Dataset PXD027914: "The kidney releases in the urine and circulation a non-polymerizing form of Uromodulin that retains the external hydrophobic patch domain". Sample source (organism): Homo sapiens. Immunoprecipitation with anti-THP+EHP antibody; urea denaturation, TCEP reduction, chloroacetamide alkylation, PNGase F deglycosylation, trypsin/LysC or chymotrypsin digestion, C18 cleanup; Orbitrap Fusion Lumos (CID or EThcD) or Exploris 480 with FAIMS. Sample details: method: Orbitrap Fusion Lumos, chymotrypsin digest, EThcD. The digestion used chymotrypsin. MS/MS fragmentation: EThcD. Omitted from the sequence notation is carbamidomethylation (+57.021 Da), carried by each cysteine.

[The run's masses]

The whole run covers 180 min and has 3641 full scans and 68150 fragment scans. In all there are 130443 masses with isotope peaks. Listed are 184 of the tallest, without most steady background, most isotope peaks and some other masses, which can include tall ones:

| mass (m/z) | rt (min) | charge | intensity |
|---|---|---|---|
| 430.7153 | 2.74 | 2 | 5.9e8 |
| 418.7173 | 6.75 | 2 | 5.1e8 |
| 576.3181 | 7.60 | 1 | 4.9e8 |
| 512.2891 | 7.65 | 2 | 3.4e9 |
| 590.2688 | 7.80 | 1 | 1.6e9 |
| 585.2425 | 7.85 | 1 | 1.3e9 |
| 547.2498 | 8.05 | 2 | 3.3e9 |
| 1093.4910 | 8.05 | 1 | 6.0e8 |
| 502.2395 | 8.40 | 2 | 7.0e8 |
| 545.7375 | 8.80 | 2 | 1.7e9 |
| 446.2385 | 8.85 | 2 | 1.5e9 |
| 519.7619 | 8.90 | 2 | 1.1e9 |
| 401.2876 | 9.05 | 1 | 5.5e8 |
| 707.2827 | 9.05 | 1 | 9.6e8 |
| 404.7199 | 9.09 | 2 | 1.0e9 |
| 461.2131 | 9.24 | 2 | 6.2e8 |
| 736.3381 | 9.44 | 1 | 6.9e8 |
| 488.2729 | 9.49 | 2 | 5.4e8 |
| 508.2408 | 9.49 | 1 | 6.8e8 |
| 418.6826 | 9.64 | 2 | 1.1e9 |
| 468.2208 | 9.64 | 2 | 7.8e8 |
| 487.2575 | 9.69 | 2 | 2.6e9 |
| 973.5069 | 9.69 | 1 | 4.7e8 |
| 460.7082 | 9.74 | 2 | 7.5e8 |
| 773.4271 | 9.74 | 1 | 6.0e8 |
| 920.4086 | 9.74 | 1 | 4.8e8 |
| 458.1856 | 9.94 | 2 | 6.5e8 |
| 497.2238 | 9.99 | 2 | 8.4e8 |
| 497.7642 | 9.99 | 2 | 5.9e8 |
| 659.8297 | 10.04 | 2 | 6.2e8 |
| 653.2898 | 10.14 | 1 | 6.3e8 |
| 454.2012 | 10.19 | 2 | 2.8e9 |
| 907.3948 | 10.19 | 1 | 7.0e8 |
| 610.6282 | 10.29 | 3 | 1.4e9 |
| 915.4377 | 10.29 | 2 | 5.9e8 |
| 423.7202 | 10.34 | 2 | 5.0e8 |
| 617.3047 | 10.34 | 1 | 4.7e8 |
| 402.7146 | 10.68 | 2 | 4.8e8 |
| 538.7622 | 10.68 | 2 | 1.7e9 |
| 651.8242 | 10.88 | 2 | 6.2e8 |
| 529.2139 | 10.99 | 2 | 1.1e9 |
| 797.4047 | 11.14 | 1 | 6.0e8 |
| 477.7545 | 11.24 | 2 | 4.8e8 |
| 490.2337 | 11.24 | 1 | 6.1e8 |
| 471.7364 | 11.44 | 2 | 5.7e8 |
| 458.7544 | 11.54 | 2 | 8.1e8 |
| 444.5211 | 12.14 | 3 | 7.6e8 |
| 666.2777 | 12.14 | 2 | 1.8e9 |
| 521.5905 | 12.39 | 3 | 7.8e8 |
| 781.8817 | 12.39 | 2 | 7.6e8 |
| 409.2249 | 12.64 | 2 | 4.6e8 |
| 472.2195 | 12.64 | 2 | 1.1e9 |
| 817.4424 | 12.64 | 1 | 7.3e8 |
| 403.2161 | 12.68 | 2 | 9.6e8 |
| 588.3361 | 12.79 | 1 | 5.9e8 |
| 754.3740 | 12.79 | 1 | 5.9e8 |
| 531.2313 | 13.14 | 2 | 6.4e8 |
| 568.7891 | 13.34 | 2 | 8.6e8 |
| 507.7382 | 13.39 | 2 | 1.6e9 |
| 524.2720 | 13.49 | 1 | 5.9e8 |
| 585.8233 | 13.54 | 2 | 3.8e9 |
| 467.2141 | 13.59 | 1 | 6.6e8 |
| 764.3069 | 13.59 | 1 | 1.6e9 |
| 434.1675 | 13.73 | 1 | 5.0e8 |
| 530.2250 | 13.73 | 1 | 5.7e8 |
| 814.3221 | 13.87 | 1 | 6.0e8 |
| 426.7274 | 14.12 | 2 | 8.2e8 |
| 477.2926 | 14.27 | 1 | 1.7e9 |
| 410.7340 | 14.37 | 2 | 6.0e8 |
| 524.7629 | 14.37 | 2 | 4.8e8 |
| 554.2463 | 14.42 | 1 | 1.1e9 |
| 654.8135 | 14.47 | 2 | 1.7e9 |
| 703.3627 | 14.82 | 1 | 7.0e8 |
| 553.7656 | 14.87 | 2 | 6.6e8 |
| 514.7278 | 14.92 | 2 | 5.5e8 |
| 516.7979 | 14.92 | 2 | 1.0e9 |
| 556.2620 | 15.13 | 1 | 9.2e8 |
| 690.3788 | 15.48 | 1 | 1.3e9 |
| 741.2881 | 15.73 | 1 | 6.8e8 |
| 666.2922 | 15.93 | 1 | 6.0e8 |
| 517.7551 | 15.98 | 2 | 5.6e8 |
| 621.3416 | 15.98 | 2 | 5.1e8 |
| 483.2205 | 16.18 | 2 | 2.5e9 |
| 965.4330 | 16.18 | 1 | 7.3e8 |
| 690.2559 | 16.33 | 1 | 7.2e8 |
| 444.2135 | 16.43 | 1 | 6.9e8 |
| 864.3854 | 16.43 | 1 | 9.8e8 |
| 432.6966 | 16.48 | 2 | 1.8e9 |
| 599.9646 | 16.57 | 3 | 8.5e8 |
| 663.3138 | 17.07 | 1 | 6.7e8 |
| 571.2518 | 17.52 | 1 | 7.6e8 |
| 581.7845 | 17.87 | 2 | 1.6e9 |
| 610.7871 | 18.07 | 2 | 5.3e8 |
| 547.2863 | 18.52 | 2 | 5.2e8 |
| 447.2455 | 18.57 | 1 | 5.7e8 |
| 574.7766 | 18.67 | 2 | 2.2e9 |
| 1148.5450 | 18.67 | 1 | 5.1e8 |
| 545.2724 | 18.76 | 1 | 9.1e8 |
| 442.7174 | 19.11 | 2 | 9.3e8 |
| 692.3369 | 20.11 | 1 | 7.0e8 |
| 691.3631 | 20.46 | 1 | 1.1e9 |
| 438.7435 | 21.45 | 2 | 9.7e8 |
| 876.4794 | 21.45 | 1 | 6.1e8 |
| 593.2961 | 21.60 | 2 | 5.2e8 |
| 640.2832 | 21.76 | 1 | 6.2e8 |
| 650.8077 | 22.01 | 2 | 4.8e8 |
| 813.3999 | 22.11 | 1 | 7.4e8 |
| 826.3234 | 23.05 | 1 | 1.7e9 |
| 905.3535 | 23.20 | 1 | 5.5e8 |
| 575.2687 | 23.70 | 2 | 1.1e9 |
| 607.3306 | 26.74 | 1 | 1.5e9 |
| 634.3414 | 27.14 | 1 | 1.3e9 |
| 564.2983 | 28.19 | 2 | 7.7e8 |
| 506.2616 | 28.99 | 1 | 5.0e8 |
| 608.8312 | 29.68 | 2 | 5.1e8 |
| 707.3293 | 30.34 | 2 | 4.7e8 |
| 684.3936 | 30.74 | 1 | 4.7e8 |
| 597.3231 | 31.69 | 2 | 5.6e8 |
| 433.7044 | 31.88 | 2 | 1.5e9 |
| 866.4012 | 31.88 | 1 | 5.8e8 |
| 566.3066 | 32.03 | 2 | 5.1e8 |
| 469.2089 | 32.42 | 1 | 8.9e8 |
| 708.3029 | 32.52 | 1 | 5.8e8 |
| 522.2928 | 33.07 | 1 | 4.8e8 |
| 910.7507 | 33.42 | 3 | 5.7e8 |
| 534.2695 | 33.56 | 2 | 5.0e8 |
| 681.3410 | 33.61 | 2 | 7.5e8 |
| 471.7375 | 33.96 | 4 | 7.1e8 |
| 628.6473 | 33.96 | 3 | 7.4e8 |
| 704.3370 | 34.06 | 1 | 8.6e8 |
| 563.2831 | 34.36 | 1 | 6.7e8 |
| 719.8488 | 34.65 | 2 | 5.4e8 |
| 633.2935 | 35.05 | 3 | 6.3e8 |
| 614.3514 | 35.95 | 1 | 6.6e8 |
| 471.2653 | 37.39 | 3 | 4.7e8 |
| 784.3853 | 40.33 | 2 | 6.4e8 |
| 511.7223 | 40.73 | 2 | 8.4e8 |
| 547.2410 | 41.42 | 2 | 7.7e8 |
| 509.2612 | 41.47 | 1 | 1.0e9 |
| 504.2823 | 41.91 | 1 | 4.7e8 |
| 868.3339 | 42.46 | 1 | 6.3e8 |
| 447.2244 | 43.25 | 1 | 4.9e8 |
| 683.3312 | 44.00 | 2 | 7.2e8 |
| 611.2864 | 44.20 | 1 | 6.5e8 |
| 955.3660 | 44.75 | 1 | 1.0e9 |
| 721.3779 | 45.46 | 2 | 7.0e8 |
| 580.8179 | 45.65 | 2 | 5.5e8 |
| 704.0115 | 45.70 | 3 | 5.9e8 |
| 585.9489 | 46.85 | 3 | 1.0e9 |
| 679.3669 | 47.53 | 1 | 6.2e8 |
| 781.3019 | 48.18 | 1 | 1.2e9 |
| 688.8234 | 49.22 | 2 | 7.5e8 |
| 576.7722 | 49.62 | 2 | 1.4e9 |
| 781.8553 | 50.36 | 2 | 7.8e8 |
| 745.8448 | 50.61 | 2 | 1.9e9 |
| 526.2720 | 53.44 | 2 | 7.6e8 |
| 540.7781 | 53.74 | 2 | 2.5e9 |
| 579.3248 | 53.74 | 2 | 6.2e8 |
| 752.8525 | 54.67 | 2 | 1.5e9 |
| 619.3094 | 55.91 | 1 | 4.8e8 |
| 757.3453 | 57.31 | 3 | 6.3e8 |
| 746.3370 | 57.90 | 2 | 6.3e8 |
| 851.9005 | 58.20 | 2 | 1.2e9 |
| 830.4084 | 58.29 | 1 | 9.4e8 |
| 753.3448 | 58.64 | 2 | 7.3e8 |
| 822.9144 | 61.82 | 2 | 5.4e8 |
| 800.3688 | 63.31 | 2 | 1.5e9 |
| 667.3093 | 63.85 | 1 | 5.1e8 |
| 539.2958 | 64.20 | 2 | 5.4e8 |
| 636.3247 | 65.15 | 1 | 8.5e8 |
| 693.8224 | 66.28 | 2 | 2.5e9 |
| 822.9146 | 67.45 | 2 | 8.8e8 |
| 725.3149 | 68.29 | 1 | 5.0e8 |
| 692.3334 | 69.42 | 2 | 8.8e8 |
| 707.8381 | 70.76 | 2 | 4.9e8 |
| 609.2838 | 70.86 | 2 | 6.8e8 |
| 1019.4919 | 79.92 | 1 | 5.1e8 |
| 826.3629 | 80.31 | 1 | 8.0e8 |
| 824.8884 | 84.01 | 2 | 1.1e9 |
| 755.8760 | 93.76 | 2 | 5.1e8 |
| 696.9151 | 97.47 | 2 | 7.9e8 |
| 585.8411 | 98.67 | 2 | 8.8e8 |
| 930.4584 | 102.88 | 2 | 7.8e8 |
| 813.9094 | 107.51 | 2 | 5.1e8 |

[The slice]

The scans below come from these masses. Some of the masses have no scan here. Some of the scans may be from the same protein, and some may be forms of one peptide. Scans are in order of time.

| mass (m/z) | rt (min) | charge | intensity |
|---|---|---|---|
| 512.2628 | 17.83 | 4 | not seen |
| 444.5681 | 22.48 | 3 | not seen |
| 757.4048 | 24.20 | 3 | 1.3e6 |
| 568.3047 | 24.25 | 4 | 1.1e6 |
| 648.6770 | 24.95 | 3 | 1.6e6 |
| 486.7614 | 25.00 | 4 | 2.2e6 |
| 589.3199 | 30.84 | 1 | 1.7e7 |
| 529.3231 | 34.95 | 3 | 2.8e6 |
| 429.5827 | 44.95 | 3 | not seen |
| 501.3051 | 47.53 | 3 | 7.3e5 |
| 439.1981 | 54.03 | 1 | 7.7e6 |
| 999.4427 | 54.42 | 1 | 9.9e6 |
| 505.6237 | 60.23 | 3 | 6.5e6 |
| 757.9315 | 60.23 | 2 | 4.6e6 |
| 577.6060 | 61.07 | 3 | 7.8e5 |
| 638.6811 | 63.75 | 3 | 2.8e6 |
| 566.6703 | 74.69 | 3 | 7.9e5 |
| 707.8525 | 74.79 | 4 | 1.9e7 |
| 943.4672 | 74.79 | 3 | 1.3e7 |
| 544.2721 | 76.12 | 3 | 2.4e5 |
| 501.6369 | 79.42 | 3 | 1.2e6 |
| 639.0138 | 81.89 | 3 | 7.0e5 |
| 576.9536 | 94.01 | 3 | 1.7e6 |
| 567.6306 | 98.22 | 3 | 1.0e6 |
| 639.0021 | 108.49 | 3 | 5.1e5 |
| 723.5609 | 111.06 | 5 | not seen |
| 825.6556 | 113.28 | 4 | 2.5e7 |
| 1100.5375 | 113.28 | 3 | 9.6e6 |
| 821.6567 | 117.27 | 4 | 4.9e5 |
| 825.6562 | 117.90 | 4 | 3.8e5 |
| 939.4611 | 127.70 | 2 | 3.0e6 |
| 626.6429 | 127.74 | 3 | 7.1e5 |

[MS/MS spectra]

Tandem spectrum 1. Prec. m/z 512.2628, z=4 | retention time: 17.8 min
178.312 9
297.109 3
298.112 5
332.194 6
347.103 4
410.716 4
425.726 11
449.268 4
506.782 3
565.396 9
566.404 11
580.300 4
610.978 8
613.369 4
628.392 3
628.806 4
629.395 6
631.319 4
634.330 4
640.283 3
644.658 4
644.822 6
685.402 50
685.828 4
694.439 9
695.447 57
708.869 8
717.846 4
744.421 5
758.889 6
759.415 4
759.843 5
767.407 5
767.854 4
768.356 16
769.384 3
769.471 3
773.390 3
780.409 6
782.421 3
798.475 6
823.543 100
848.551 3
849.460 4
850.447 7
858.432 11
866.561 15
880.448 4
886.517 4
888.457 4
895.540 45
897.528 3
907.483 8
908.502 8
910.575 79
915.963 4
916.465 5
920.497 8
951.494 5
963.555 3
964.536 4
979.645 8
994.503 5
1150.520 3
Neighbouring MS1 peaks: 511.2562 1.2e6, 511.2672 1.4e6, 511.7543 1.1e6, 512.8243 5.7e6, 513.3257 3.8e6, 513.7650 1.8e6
Marked peaks: 332.19 is c3 | 449.27 is c8(2+) | 506.78 is c9(2+) | 580.30 is c10(2+) | 610.98 is c15(3+) | 613.37 is c6 | 631.32 is z5 | 634.33 is z16(3+) | 644.66 is c16(3+) | 644.82 is c11(2+) | 708.87 is c12(2+) | 717.85 is z11(2+) | 759.42 is z6 | 769.47 is c7 | 773.39 is c13(2+) | 858.43 is z14(2+) | 888.46 is z7 | 897.53 is c8 | 915.96 is c15(2+) | 916.47 is c15(2+) 13C | 1150.52 is z9
Best hit: [Acetyl]-SKGLPARQDM[Oxidation]EKERETL, 0.90
From: N-acylglucosamine 2-epimerase (RENBP, P51606)

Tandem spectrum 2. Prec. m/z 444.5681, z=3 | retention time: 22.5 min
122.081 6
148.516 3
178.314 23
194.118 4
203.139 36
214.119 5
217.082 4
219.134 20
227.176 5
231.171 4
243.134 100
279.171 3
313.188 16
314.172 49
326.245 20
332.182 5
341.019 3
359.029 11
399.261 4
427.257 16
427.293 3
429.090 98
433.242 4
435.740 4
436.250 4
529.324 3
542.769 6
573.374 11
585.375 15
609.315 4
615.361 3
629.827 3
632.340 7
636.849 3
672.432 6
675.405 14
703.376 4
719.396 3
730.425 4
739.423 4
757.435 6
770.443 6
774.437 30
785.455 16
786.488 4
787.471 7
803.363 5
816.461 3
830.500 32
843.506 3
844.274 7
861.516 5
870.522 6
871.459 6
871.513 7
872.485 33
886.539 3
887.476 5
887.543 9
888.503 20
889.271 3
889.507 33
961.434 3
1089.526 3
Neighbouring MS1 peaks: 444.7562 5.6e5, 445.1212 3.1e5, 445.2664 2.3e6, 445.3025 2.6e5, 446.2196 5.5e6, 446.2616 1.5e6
Marked peaks: 609.32 is c11(2+) | 675.41 is y6 | 803.36 is c7 | 961.43 is c9 | 1089.53 is c10
Best hit: DLM[Oxidation]SPPESAKKL, 0.35
From: Proton-coupled amino acid transporter 2 (SLC36A2, Q495M3), if the peptide is right

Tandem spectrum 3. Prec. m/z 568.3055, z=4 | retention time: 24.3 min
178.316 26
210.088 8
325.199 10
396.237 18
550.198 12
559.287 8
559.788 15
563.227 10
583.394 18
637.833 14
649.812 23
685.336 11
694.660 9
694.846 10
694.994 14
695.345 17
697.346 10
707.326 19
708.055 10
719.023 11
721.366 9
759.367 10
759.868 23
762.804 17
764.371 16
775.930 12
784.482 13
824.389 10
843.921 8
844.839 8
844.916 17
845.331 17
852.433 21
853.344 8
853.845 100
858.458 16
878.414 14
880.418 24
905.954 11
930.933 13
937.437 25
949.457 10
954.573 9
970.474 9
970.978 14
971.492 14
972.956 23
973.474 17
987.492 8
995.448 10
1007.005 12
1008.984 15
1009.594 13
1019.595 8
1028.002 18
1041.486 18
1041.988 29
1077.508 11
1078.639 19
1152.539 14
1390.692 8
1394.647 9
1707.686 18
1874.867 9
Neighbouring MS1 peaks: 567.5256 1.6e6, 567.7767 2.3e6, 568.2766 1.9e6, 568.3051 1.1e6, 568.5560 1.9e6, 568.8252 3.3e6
Marked peaks: 583.39 is c5 | 708.06 is c18(3+) | 721.37 is z6 | 775.93 is c13(2+) | 843.92 is y14-18(2+) | 844.92 is z14(2+) | 970.47 is b8 | 987.49 is c8 | 1007.01 is z17(2+)
Best hit: KILPNDECKKAHVQKVTDF, 0.90
From: Kallikrein-1 (KLK1, P06870)

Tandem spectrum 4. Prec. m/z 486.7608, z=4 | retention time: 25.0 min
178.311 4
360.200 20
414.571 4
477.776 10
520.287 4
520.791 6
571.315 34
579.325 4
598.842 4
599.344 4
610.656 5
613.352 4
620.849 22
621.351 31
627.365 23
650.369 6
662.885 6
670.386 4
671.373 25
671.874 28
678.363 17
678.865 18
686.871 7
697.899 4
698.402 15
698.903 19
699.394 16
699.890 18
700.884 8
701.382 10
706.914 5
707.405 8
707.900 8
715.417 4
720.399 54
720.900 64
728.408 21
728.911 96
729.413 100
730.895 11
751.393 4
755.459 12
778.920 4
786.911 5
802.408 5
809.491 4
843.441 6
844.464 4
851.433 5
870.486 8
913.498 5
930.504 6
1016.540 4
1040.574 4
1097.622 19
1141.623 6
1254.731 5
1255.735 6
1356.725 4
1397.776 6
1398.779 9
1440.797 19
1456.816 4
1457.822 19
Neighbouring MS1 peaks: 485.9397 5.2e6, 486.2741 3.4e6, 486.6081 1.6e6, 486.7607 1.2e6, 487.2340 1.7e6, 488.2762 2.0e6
Marked peaks: 571.32 is y5-18 | 579.33 is c9(2+) | 610.66 is c15(3+) | 650.37 is z11(2+) | 678.36 is b11(2+) | 678.87 is b11(2+) 13C | 686.87 is c11(2+) | 751.39 is c12(2+) | 778.92 is z13(2+) | 802.41 is c6 | 843.44 is z14(2+) | 930.50 is c7 | 1016.54 is z9+1
Best hit: ELEQERKRAQSEAEKL, 0.90
From: Moesin (MSN, P26038)

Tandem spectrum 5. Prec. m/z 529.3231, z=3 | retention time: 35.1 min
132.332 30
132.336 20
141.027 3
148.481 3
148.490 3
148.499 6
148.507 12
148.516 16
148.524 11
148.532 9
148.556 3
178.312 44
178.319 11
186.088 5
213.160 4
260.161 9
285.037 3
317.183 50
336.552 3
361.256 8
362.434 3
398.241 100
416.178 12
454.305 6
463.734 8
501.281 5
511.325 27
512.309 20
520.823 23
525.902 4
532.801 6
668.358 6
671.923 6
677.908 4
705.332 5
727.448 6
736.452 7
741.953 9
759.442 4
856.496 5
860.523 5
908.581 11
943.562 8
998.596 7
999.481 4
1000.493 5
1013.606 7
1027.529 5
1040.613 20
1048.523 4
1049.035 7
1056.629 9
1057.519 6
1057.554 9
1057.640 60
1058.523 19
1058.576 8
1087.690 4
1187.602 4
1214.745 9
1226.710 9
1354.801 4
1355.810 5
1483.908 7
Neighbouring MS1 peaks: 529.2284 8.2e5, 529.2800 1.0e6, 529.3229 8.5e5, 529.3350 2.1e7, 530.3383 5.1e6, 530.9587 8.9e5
Marked peaks: 361.26 is c3 | 501.28 is z4 | 671.92 is c11(2+) | 677.91 is z11(2+) | 727.45 is z6 | 736.45 is c12(2+) | 741.95 is z12(2+) | 856.50 is z7 | 860.52 is c7 | 1214.75 is c10 | 1226.71 is z10 | 1354.80 is z11 | 1355.81 is z11+1 | 1483.91 is z12+1
Best hit: SKKELKELIQKEL, 0.90
From: Protein S100-A6 (S100A6, P06703)

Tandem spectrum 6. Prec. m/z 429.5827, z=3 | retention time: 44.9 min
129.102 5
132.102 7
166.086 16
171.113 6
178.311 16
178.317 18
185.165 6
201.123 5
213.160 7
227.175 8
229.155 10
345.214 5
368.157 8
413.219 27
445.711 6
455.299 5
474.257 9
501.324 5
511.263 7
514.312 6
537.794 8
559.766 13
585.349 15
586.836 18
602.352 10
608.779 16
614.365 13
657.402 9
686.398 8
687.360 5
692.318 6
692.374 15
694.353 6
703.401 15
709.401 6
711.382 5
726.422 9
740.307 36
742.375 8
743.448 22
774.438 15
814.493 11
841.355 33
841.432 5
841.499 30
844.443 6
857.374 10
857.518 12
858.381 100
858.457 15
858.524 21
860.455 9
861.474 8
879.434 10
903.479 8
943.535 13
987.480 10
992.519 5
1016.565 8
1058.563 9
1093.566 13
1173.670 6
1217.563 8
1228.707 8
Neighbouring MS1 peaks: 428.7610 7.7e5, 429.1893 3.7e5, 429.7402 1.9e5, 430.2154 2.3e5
Marked peaks: 132.10 is y1 | 185.17 is a2 | 213.16 is b2 | 345.21 is c3 | 474.26 is c4 | 514.31 is z4 | 537.79 is y9(2+) | 585.35 is z5 | 586.84 is c10(2+) | 602.35 is c5 | 686.40 is z6 | 703.40 is c6 | 774.44 is c7 | 814.49 is z7 | 903.48 is c8 | 943.54 is z8 | 1016.57 is c9 | 1058.56 is z9
Best hit: VIDEKTAEIRL, 0.99
From: Protocadherin beta-5 (PCDHB5, Q9Y5E4)

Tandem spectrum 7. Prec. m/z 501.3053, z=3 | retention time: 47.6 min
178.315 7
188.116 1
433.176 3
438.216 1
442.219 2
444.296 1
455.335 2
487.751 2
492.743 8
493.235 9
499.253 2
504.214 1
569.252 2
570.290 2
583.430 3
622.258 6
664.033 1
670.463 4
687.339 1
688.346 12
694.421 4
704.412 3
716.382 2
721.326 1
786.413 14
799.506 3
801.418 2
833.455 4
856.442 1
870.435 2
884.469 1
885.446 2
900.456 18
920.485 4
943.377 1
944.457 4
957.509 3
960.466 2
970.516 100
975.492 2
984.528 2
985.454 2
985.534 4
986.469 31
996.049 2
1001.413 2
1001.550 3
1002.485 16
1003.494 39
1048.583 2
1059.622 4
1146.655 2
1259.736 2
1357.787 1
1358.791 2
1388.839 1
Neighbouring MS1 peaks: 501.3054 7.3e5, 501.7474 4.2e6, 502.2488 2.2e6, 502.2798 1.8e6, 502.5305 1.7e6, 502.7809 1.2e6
Marked peaks: 670.46 is c6 | 694.42 is c13(2+) | 704.41 is z7 | 799.51 is c7 | 833.46 is z8 | 985.53 is b9-17 | 1357.79 is z13 | 1358.79 is z13+1
Best hit: KKVSIPEGYGVIVL, 0.80
From: Isoform 4 of Cotranscriptional regulator ARB2A (ARB2A, Q8WUF8-4), if the peptide is right

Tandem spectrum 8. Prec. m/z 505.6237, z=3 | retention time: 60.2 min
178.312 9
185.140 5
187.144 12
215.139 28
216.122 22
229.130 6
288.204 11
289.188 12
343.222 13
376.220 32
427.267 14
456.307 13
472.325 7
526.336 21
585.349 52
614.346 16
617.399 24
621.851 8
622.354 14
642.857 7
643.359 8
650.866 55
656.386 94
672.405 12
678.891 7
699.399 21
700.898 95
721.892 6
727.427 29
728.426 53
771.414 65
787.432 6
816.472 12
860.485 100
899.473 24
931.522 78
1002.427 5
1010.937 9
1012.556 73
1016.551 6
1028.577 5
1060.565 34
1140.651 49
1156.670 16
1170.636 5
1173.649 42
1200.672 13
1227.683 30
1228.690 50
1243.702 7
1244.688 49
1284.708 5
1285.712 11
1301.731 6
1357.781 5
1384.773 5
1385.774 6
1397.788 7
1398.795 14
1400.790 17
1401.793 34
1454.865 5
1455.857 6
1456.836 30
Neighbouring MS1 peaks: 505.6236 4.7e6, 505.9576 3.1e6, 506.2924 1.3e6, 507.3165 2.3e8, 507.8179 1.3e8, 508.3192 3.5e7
Marked peaks: 187.14 is a2 | 215.14 is b2 | 288.20 is y2 | 289.19 is c3 | 343.22 is z3 | 376.22 is c4 | 456.31 is z4 | 472.33 is y4 | 585.35 is z5 | 614.35 is z11(2+) | 617.40 is c6 | 622.35 is y11(2+) | 642.86 is z12(2+) | 643.36 is z12(2+) 13C | 650.87 is y12(2+) | 656.39 is z6 | 672.41 is y6 | 699.40 is z13(2+) | 700.90 is c13(2+) | 728.43 is b7 | 771.41 is z7 | 787.43 is y7 | 860.49 is c8 | 899.47 is z8 | 931.52 is c9 | 1012.56 is z9 | 1028.58 is y9 | 1060.57 is c10 | 1140.65 is z10 | 1156.67 is y10 | 1173.65 is c11 | 1227.68 is z11 | 1228.69 is z11+1 | 1243.70 is y11 | 1244.69 is c12 | 1284.71 is z12 | 1285.71 is z12+1 | 1397.79 is z13 | 1398.80 is z13+1 | 1400.79 is c13
Best hit: TIGSKLQDAEIARL, 0.99
From: Protein S100-A6 (S100A6, P06703)

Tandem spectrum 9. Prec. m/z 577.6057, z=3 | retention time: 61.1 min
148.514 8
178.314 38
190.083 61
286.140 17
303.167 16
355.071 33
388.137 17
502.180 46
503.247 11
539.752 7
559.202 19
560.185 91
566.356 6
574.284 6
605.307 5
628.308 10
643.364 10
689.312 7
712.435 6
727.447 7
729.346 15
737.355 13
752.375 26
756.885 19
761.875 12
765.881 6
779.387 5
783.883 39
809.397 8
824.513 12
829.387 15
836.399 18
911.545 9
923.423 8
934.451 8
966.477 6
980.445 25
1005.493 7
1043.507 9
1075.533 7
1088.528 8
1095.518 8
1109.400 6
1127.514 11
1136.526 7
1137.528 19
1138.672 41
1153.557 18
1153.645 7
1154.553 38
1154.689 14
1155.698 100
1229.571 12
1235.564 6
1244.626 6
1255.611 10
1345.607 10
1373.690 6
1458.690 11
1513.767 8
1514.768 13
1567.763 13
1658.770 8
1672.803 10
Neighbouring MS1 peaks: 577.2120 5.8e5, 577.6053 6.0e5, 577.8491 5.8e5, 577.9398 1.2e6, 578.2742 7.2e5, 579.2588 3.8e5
Marked peaks: 503.25 is c5 | 574.28 is c6 | 605.31 is z5 | 628.31 is c12(2+) | 689.31 is c7 | 729.35 is z13(2+) | 737.36 is y13(2+) | 752.38 is z6 | 783.88 is c15(2+) | 809.40 is z7 | 829.39 is z15(2+) | 923.42 is c9 | 980.45 is c10 | 1043.51 is z9 | 1127.51 is c11 | 1229.57 is z11 | 1255.61 is c12 | 1345.61 is z12+1 | 1458.69 is z13+1 | 1658.77 is z15+1
Best hit: GAELDADHPGFKDPVY, 0.99
From: Phenylalanine-4-hydroxylase (PAH, P00439)

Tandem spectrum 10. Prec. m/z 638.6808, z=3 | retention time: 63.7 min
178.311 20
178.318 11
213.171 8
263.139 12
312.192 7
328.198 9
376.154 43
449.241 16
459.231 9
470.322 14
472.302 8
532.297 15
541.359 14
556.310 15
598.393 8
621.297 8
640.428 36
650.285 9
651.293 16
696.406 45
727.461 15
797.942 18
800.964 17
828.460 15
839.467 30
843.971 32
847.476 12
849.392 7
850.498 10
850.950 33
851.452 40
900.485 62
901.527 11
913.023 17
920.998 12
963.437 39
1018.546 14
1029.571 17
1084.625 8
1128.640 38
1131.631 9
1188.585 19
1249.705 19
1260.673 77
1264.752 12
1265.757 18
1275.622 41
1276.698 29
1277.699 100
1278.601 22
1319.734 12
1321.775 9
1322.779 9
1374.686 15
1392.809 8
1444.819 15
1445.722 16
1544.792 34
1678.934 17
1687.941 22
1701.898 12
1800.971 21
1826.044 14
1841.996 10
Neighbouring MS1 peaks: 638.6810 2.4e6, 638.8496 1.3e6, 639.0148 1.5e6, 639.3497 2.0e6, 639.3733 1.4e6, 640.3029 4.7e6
Marked peaks: 470.32 is z4 | 532.30 is y15(3+) | 541.36 is z5 | 640.43 is z6 | 650.29 is c6-1 | 651.29 is c6 | 727.46 is z7 | 797.94 is y15(2+) | 839.47 is z16(2+) | 847.48 is y16(2+) | 849.39 is c8 | 850.95 is c16(2+) | 851.45 is c16(2+) 13C | 900.49 is c17(2+) | 921.00 is z17(2+) | 963.44 is c9 | 1188.59 is c11 | 1264.75 is z12 | 1265.76 is z12+1 | 1275.62 is c12 | 1321.78 is z13 | 1322.78 is z13+1 | 1374.69 is c13 | 1445.72 is c14 | 1544.79 is c15 | 1678.93 is z16+1 | 1842.00 is z17+1
Best hit: GYVPCGTPNKPSVAVRVL, 0.99
From: Kallikrein-1 (KLK1, P06870)

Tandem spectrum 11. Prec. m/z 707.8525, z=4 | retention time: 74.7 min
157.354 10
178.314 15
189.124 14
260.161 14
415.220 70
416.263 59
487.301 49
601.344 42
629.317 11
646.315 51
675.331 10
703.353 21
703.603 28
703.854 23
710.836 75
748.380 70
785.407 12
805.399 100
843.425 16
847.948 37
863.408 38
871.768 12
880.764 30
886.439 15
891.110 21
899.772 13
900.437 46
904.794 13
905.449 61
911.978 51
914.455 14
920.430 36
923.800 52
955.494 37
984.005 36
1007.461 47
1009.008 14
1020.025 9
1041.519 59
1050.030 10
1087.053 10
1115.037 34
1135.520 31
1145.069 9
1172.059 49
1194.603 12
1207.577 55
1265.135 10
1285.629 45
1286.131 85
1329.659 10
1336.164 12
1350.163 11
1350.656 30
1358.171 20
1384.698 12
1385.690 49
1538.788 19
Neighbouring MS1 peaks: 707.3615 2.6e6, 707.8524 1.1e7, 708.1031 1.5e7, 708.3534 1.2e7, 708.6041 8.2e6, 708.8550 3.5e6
Marked peaks: 189.12 is y2 | 260.16 is c2 | 415.22 is y4 | 416.26 is c3 | 487.30 is c4 | 601.34 is c5 | 629.32 is y6 | 646.32 is c11(2+) | 703.35 is prec-18(4+) | 703.60 is prec-17(4+) | 703.85 is prec-17(4+) 13C | 710.84 is c12(2+) | 748.38 is c6 | 785.41 is y8 | 805.40 is b21(3+) | 843.43 is c22(3+) | 847.95 is z15(2+) | 863.41 is c7 | 880.76 is b23(3+) | 886.44 is c23(3+) | 899.77 is b24(3+) | 900.44 is z24(3+) | 905.45 is c24(3+) | 911.98 is z16(2+) | 914.46 is y9 | 920.43 is c8 | 955.49 is z17(2+) | 984.01 is z18(2+) | 1007.46 is c9 | 1041.52 is z19(2+) | 1115.04 is z20(2+) | 1135.52 is c10 | 1172.06 is z21(2+) | 1285.63 is z23(2+) | 1286.13 is z23(2+) 13C | 1358.17 is y24(2+) | 1538.79 is z14
Best hit: IERANM[Oxidation]DGSQRERLIEEGVDVPEGL, 0.99
From: Pro-epidermal growth factor (EGF, P01133)

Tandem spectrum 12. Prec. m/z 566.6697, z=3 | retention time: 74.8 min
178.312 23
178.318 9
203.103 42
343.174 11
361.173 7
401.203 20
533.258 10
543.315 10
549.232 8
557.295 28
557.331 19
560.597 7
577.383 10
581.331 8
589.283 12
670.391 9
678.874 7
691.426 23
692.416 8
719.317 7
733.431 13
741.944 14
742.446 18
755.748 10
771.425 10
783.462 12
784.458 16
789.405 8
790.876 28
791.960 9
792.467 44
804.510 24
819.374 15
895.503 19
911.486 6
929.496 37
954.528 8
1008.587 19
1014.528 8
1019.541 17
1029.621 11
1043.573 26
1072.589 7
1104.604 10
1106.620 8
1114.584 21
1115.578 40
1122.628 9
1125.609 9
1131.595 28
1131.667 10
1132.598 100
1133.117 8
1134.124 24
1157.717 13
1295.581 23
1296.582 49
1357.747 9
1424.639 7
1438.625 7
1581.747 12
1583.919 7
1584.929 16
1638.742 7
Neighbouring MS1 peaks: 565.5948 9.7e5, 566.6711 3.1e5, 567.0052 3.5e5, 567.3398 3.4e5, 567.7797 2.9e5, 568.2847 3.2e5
Marked peaks: 577.38 is c5 | 670.39 is z6 | 678.87 is z12(2+) | 691.43 is c6 | 692.42 is c12(2+) | 733.43 is b13(2+) | 741.94 is c13(2+) | 742.45 is c13(2+) 13C | 783.46 is y7 | 791.96 is z14(2+) | 792.47 is c14(2+) | 804.51 is c7 | 895.50 is z8 | 1008.59 is z9 | 1029.62 is c9 | 1122.63 is z10 | 1157.72 is c10 | 1357.75 is z12+1 | 1583.92 is c14
Best hit: VLLHPNLQPKEPVTL, 0.99
From: Isoform 3 of Voltage-dependent calcium channel subunit alpha-2/delta-1 (CACNA2D1, P54289-3)

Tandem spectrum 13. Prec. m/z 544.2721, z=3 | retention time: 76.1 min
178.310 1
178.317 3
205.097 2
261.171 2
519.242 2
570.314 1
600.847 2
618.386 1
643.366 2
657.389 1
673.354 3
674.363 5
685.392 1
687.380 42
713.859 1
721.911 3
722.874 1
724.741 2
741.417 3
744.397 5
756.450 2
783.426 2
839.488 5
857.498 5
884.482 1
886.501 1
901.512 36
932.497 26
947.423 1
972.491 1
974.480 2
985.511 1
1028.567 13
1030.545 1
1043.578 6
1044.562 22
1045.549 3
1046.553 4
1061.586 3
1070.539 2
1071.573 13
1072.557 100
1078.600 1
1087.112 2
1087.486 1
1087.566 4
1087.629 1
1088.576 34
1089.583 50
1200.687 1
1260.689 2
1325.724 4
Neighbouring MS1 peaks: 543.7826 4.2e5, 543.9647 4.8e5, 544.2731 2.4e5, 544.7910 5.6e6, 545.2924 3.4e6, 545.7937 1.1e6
Marked peaks: 205.10 is y1 | 685.39 is z5 | 713.86 is b11(2+) | 947.42 is c7
Best hit: NKDQWEERIQVW, 0.60
From: Moesin (MSN, P26038), if the peptide is right

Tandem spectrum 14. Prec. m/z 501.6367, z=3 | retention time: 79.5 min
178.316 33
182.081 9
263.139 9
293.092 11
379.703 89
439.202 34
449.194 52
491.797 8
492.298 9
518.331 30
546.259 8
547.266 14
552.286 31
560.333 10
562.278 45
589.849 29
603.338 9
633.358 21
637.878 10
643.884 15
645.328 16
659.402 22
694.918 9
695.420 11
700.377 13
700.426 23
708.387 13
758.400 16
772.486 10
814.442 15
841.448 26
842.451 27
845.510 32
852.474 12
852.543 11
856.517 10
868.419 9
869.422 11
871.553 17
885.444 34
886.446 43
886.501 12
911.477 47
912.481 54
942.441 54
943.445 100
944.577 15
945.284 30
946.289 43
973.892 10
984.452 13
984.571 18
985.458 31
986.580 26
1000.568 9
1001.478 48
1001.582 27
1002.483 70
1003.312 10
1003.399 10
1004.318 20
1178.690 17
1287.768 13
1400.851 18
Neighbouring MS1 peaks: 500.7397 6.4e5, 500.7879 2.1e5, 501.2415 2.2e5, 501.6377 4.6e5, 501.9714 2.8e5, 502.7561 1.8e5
Marked peaks: 518.33 is c5 | 560.33 is z5 | 589.85 is c11(2+) | 633.36 is c6 | 637.88 is b12(2+) | 643.88 is z12(2+) | 659.40 is z6 | 694.92 is c13(2+) | 695.42 is c13(2+) 13C | 700.43 is z13(2+) | 772.49 is z7 | 845.51 is c8 | 871.55 is z8 | 944.58 is c9 | 986.58 is z9 | 1178.69 is c11 | 1287.77 is z12+1 | 1400.85 is z13+1
Best hit: SIATKDVIVHPLPL, 0.99
From: Adhesion G protein-coupled receptor F5 (ADGRF5, Q8IZF2)

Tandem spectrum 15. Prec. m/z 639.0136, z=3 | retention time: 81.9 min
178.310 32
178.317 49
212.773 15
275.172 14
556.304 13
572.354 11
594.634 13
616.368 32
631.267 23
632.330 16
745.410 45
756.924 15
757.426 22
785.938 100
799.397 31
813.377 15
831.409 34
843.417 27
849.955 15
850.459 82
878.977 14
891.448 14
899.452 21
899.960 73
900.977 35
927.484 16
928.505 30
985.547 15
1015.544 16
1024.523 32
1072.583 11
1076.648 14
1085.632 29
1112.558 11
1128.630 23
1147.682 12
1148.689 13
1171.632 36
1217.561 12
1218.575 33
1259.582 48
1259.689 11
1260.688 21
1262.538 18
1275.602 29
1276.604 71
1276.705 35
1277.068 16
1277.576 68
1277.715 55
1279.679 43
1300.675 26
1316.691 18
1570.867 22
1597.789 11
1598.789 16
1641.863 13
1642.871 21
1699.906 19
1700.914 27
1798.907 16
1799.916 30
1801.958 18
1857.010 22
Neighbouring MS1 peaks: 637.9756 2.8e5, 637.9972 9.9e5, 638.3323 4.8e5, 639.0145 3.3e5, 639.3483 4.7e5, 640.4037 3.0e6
Marked peaks: 275.17 is c2 | 616.37 is c5 | 745.41 is c6 | 757.43 is c13(2+) | 785.94 is c14(2+) | 831.41 is z8 | 850.46 is c15(2+) | 900.98 is c16(2+) | 1085.63 is c9 | 1171.63 is z11 | 1300.68 is z12 | 1316.69 is y12 | 1570.87 is c14 | 1641.86 is z15 | 1642.87 is z15+1 | 1699.91 is c15 | 1700.91 is c15 13C
Best hit: EKDLIEAIRRASNGETL, 0.99
From: Migration and invasion enhancer 1 (MIEN1, Q9BRT3)

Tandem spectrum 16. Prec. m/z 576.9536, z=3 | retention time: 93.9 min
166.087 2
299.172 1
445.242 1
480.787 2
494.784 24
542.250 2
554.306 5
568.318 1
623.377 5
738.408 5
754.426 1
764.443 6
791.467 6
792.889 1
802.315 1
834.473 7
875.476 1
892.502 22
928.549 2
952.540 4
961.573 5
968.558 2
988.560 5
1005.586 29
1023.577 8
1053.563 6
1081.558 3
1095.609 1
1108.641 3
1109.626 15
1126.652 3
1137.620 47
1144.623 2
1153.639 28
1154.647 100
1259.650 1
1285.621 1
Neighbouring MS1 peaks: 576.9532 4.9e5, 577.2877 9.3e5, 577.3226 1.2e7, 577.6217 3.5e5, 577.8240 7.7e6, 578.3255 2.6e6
Marked peaks: 166.09 is y1 | 445.24 is c4 | 792.89 is z14(2+) | 802.32 is z7 | 928.55 is c8 | 1144.62 is c10 | 1259.65 is c11 | 1285.62 is z11
Best hit: QALDELLKSEDSHPF, 0.90
From: Proton-coupled amino acid transporter 2 (SLC36A2, Q495M3)
Likely interfering peptide: NAITHLPAGIF (2+, m/z 577.32): 299.17 is b3 | 754.43 is y7 | 875.48 is b9 | 968.56 is y9 | 988.56 is b10

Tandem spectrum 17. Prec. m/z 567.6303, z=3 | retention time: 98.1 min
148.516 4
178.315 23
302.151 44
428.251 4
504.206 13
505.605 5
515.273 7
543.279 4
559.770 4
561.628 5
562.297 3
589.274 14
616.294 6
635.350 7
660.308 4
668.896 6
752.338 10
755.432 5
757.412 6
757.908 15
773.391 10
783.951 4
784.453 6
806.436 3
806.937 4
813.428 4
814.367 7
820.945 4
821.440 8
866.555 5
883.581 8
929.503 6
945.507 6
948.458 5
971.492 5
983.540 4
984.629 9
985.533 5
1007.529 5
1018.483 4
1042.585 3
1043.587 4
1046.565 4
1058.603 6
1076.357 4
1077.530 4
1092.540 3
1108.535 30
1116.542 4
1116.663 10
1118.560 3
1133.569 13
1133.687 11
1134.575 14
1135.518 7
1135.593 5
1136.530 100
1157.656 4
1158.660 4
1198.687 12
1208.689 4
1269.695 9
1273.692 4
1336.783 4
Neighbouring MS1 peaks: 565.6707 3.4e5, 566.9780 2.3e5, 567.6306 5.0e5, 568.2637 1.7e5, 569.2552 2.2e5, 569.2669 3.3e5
Marked peaks: 302.15 is y2 | 504.21 is c4 | 561.63 is prec-18(3+) | 635.35 is c11(2+) | 660.31 is c5 | 757.41 is c13(2+) | 773.39 is c6 | 929.50 is z8 | 971.49 is c8 | 1042.59 is z9 | 1043.59 is z9 13C | 1058.60 is y9 | 1198.69 is z10 | 1269.70 is c11
Best hit: EQNDRLTPKIGFPW, 0.99
From: Moesin (MSN, P26038)

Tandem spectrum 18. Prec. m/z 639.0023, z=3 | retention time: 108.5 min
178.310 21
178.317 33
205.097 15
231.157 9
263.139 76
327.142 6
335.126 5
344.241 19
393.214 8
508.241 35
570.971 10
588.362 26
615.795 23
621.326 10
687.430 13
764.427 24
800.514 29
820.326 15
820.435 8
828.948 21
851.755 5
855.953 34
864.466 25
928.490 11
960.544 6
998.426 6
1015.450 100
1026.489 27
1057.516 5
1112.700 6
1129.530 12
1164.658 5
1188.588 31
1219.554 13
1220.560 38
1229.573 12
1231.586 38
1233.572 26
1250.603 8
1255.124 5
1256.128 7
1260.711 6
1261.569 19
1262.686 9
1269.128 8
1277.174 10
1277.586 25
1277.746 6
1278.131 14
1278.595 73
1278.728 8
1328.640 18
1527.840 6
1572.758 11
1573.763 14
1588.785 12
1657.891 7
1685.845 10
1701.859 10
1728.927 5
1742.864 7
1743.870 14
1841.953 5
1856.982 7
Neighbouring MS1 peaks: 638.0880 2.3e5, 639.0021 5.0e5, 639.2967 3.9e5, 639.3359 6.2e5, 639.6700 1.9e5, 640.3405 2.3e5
Marked peaks: 205.10 is y1 | 231.16 is c2 | 344.24 is c3 | 588.36 is c5 | 687.43 is c6 | 764.43 is c13(2+) | 800.51 is c7 | 820.44 is b14(2+) | 828.95 is c14(2+) | 855.95 is b15(2+) | 864.47 is c15(2+) | 960.54 is c8 | 1229.57 is z10 | 1328.64 is z11 | 1527.84 is c13 | 1572.76 is z13 | 1573.76 is z13+1 | 1588.79 is y13 | 1685.85 is z14 | 1701.86 is y14 | 1742.86 is z15 | 1743.87 is z15+1
Best hit: RGIFPVLCKDPVQEAW, 0.99
From: Pyruvate kinase PKM (PKM, P14618)

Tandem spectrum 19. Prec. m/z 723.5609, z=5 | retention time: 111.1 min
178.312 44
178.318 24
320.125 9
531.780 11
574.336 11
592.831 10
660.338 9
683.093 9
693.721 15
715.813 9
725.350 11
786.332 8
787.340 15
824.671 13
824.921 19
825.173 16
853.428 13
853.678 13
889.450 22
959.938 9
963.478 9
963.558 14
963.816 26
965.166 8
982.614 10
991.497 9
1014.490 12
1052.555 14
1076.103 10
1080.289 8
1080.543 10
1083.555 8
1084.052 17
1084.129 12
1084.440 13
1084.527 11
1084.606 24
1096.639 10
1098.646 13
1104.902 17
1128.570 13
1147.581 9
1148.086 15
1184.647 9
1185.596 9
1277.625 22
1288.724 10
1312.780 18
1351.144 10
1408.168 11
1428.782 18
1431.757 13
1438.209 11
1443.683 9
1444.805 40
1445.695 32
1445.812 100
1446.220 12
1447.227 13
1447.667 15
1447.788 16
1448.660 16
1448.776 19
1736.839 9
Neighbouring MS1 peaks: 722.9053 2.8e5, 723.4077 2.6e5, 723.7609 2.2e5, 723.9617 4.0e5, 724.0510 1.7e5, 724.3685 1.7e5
Marked peaks: 320.13 is y2 | 531.78 is c8(2+) | 574.34 is c4 | 660.34 is y6 | 725.35 is c12(2+) | 1014.49 is z27(3+) | 1083.56 is z19(2+) | 1084.05 is z19(2+) 13C | 1147.58 is z20(2+) | 1148.09 is z20(2+) 13C
Best hit: KWIERANM[Oxidation]DGSQRERLIEEGVDVPEGLAVDW, 0.60
From: Pro-epidermal growth factor (EGF, P01133), if the peptide is right

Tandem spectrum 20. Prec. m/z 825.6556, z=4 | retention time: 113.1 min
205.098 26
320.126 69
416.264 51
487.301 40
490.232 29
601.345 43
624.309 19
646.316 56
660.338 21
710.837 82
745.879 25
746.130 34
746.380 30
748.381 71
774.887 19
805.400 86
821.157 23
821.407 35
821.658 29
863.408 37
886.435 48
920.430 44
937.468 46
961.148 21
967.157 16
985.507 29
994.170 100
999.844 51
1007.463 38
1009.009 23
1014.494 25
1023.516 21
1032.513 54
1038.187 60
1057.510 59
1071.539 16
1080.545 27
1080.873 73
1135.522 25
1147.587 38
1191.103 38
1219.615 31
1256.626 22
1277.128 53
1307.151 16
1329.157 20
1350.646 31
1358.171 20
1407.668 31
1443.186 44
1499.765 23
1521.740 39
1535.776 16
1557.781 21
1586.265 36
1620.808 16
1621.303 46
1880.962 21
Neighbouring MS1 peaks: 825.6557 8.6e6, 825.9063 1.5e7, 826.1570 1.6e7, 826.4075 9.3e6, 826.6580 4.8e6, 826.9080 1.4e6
Compared with scan 11, the neutral mass is about 471.21 Da heavier. Shared peaks include that scan's c5, c6, c7, c8, c9, c10, c11(2+) and c12(2+). Moved by the same mass, divided by the ion's charge: scan 11's y2 to 660.34 (y6 here), y4 to 886.44 (y8 here), y8 to 1256.63 (y12 here), z16(2+) to 1147.59 (z20(2+) here), z17(2+) to 1191.10 (z21(2+) here).
Marked peaks: 205.10 is y1 | 320.13 is y2 | 416.26 is c3 | 487.30 is c4 | 490.23 is y4 | 601.35 is c5 | 646.32 is c11(2+) | 660.34 is y6 | 710.84 is c12(2+) | 748.38 is c6 | 805.40 is b21(3+) | 821.16 is prec-18(4+) | 821.41 is prec-17(4+) | 821.66 is prec-17(4+) 13C | 863.41 is c7 | 886.44 is y8 | 920.43 is c8 | 937.47 is b25(3+) | 961.15 is b26(3+) | 985.51 is y9 | 994.17 is b27(3+) | 999.84 is c27(3+) | 1007.46 is c9 | 1014.49 is z27(3+) | 1032.51 is b28(3+) | 1038.19 is c28(3+) | 1057.51 is z28(3+) | 1135.52 is c10 | 1147.59 is z20(2+) | 1191.10 is z21(2+) | 1219.62 is z22(2+) | 1256.63 is y12 | 1277.13 is z23(2+) | 1329.16 is c23(2+) | 1350.65 is z24(2+) | 1407.67 is z25(2+) | 1443.19 is z26(2+) | 1880.96 is z17
Best hit: IERANM[Oxidation]DGSQRERLIEEGVDVPEGLAVDW, 0.99
From: Pro-epidermal growth factor (EGF, P01133)

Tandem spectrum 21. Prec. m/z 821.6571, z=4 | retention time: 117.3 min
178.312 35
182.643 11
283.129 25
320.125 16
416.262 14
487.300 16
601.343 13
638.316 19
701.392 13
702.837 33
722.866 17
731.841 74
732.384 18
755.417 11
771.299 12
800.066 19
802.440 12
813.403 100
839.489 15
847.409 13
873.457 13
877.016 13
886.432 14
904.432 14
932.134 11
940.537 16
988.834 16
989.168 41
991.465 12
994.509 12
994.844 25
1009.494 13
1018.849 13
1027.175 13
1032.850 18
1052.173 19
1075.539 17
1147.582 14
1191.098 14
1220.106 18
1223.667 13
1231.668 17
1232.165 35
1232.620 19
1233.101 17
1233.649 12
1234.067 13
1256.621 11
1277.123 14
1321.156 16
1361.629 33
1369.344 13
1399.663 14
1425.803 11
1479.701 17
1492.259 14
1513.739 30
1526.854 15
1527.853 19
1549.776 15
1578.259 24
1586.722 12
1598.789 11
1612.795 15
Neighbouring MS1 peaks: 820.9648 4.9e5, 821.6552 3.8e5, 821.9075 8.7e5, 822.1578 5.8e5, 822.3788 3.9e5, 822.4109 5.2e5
Relative to scan 20, this peptide measures about 15.99 Da lighter. The peaks in common include scan 20's c4, c5, y2, y8, y12, z20(2+), z21(2+) and z23(2+). Shifted by that mass, divided by the ion's charge: that scan's b21(3+) to 800.07, b25(3+) to 932.13, b27(3+) to 988.83, b28(3+) to 1027.18, c6 to 732.38.
Marked peaks: 320.13 is y2 | 416.26 is c3 | 487.30 is c4 | 601.34 is c5 | 638.32 is c11(2+) | 702.84 is c12(2+) | 732.38 is c6 | 800.07 is b21(3+) | 813.40 is z22(3+) | 847.41 is c7 | 886.43 is y8 | 904.43 is c8 | 932.13 is b25(3+) | 988.83 is b27(3+) | 989.17 is b27(3+) 13C | 991.47 is c9 | 994.51 is c27(3+) | 994.84 is c27(3+) 13C | 1027.18 is b28(3+) | 1032.85 is c28(3+) | 1052.17 is z28(3+) | 1147.58 is z20(2+) | 1191.10 is z21(2+) | 1256.62 is y12 | 1277.12 is z23(2+) | 1321.16 is c23(2+) | 1399.66 is z25(2+)
Best hit: IERANMDGSQRERLIEEGVDVPEGLAVDW, 0.99
From: Pro-epidermal growth factor (EGF, P01133)

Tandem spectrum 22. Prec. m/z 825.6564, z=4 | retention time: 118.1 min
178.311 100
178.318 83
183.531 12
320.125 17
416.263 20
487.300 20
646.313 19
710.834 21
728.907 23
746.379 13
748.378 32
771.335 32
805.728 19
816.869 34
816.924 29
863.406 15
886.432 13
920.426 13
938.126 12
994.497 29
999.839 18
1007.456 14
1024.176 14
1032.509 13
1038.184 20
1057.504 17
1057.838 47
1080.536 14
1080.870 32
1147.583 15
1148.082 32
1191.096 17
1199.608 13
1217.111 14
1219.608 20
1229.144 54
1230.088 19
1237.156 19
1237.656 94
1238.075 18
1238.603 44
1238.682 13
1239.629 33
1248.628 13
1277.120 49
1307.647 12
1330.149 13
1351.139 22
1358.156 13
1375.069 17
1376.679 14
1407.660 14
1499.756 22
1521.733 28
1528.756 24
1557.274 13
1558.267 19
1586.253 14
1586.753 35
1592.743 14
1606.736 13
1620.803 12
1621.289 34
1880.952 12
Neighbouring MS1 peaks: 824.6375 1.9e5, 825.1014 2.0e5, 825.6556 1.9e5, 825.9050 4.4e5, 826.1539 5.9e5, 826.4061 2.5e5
Same precursor as scan 20, but 5 min later. The peaks in common include scan 20's y8, z17, z20(2+), z21(2+), z22(2+), z23(2+), z25(2+) and z28(3+).
Marked peaks: 320.13 is y2 | 416.26 is c3 | 487.30 is c4 | 646.31 is c11(2+) | 710.83 is c12(2+) | 748.38 is c6 | 863.41 is c7 | 886.43 is y8 | 920.43 is c8 | 999.84 is c27(3+) | 1007.46 is c9 | 1032.51 is b28(3+) | 1038.18 is c28(3+) | 1057.50 is z28(3+) | 1057.84 is z28(3+) 13C | 1147.58 is z20(2+) | 1148.08 is z20(2+) 13C | 1191.10 is z21(2+) | 1219.61 is z22(2+) | 1238.60 is y12-18 | 1277.12 is z23(2+) | 1407.66 is z25(2+) | 1880.95 is z17
Best hit: IERANM[Oxidation]DGSQRERLIEEGVDVPEGLAVDW, 0.90
From: Pro-epidermal growth factor (EGF, P01133)

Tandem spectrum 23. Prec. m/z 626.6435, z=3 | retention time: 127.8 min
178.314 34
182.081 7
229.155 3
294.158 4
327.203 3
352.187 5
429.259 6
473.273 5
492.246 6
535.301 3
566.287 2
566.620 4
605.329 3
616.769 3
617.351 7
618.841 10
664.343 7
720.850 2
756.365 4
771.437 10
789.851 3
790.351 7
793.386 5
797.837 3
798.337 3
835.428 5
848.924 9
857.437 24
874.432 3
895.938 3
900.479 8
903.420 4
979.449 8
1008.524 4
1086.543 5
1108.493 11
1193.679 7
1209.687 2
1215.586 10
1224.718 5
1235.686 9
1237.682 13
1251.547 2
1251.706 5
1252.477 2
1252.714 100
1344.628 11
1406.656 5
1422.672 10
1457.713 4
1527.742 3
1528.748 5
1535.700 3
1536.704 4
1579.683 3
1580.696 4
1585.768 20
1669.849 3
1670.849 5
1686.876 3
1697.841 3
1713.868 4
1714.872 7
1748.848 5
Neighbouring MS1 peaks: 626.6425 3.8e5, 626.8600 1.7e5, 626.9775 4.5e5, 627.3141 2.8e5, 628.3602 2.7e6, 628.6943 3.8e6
Marked peaks: 182.08 is y1 | 294.16 is z2 | 327.20 is b3 | 352.19 is z3+1 | 473.27 is c4 | 535.30 is z5 | 664.34 is z6 | 771.44 is c7 | 793.39 is z7 | 848.92 is b16(2+) | 857.44 is c16(2+) | 874.43 is z16(2+) | 900.48 is c8 | 979.45 is z9 | 1086.54 is c10 | 1108.49 is z10 | 1215.59 is c11 | 1344.63 is c12 | 1406.66 is z13 | 1422.67 is y13 | 1457.71 is c13 | 1527.74 is c14-1 | 1528.75 is c14 | 1535.70 is z14 | 1536.70 is z14+1 | 1585.77 is c15 | 1713.87 is c16 | 1714.87 is c16 13C
Best hit: NLVEQLGEADEELAGKY, 0.99
From: N-acylglucosamine 2-epimerase (RENBP, P51606)

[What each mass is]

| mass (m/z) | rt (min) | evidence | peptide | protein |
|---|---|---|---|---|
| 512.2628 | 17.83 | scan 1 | [Acetyl]-SKGLPARQDM[Oxidation]EKERETL | RENBP |
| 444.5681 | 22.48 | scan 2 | DLM[Oxidation]SPPESAKKL (only a guess) | SLC36A2, if the peptide is right |
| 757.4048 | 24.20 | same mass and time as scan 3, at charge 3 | KILPNDECKKAHVQKVTDF | KLK1 |
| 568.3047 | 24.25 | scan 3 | KILPNDECKKAHVQKVTDF | KLK1 |
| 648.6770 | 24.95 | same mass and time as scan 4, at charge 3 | ELEQERKRAQSEAEKL | MSN |
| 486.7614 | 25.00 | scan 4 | ELEQERKRAQSEAEKL | MSN |
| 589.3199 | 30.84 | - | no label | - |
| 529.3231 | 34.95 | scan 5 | SKKELKELIQKEL | S100A6 |
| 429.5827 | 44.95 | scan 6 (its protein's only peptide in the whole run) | VIDEKTAEIRL | PCDHB5 (rests on one peptide) |
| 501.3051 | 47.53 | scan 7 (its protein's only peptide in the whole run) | KKVSIPEGYGVIVL (uncertain) | ARB2A, if the peptide is right (rests on one peptide) |
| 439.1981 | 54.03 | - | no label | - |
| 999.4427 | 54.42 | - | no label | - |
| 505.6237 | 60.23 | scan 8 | TIGSKLQDAEIARL | S100A6 |
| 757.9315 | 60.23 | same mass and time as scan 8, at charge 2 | TIGSKLQDAEIARL | S100A6 |
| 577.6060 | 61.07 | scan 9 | GAELDADHPGFKDPVY | PAH |
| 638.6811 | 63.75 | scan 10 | GYVPCGTPNKPSVAVRVL | KLK1 |
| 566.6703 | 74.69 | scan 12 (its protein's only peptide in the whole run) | VLLHPNLQPKEPVTL | CACNA2D1 (rests on one peptide) |
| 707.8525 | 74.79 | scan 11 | IERANM[Oxidation]DGSQRERLIEEGVDVPEGL | EGF |
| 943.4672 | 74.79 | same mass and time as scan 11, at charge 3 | IERANM[Oxidation]DGSQRERLIEEGVDVPEGL | EGF |
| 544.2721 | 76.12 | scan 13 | NKDQWEERIQVW (uncertain) | MSN, if the peptide is right |
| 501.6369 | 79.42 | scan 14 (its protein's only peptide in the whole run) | SIATKDVIVHPLPL | ADGRF5 (rests on one peptide) |
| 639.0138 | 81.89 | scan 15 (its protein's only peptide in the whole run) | EKDLIEAIRRASNGETL | MIEN1 (rests on one peptide) |
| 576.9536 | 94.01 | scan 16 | QALDELLKSEDSHPF | SLC36A2 |
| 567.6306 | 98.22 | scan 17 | EQNDRLTPKIGFPW | MSN |
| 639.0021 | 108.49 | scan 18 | RGIFPVLCKDPVQEAW | PKM |
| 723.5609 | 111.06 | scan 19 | KWIERANM[Oxidation]DGSQRERLIEEGVDVPEGLAVDW (uncertain) | EGF, if the peptide is right |
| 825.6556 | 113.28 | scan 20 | IERANM[Oxidation]DGSQRERLIEEGVDVPEGLAVDW | EGF |
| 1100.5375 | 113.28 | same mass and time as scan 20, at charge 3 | IERANM[Oxidation]DGSQRERLIEEGVDVPEGLAVDW | EGF |
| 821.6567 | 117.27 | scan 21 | IERANMDGSQRERLIEEGVDVPEGLAVDW | EGF |
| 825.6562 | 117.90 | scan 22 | IERANM[Oxidation]DGSQRERLIEEGVDVPEGLAVDW | EGF |
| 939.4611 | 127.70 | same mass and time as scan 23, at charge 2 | NLVEQLGEADEELAGKY | RENBP |
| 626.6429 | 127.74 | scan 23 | NLVEQLGEADEELAGKY | RENBP |

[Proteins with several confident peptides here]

- Scans 1 and 23: 2 peptides of N-acylglucosamine 2-epimerase (RENBP, P51606). These scans cover residues 2-18 and 197-213 of its 427 residues.
- Scans 3 and 10: 2 peptides of Kallikrein-1 (KLK1, P06870). These scans cover residues 178-196 and 231-248 of its 262 residues.
- Scans 4 and 17: 2 peptides of Moesin (MSN, P26038). These scans cover residues 229-242 and 374-389 of its 577 residues. Scan 13 may belong here too.
- Scans 5 and 8: 2 peptides of Protein S100-A6 (S100A6, P06703). These scans cover residues 30-56 of its 90 residues.
- Scans 11, 20, 21 and 22: 2 peptides of Pro-epidermal growth factor (EGF, P01133). These scans cover residues 536-564 of its 1207 residues. Scan 19 may belong here too.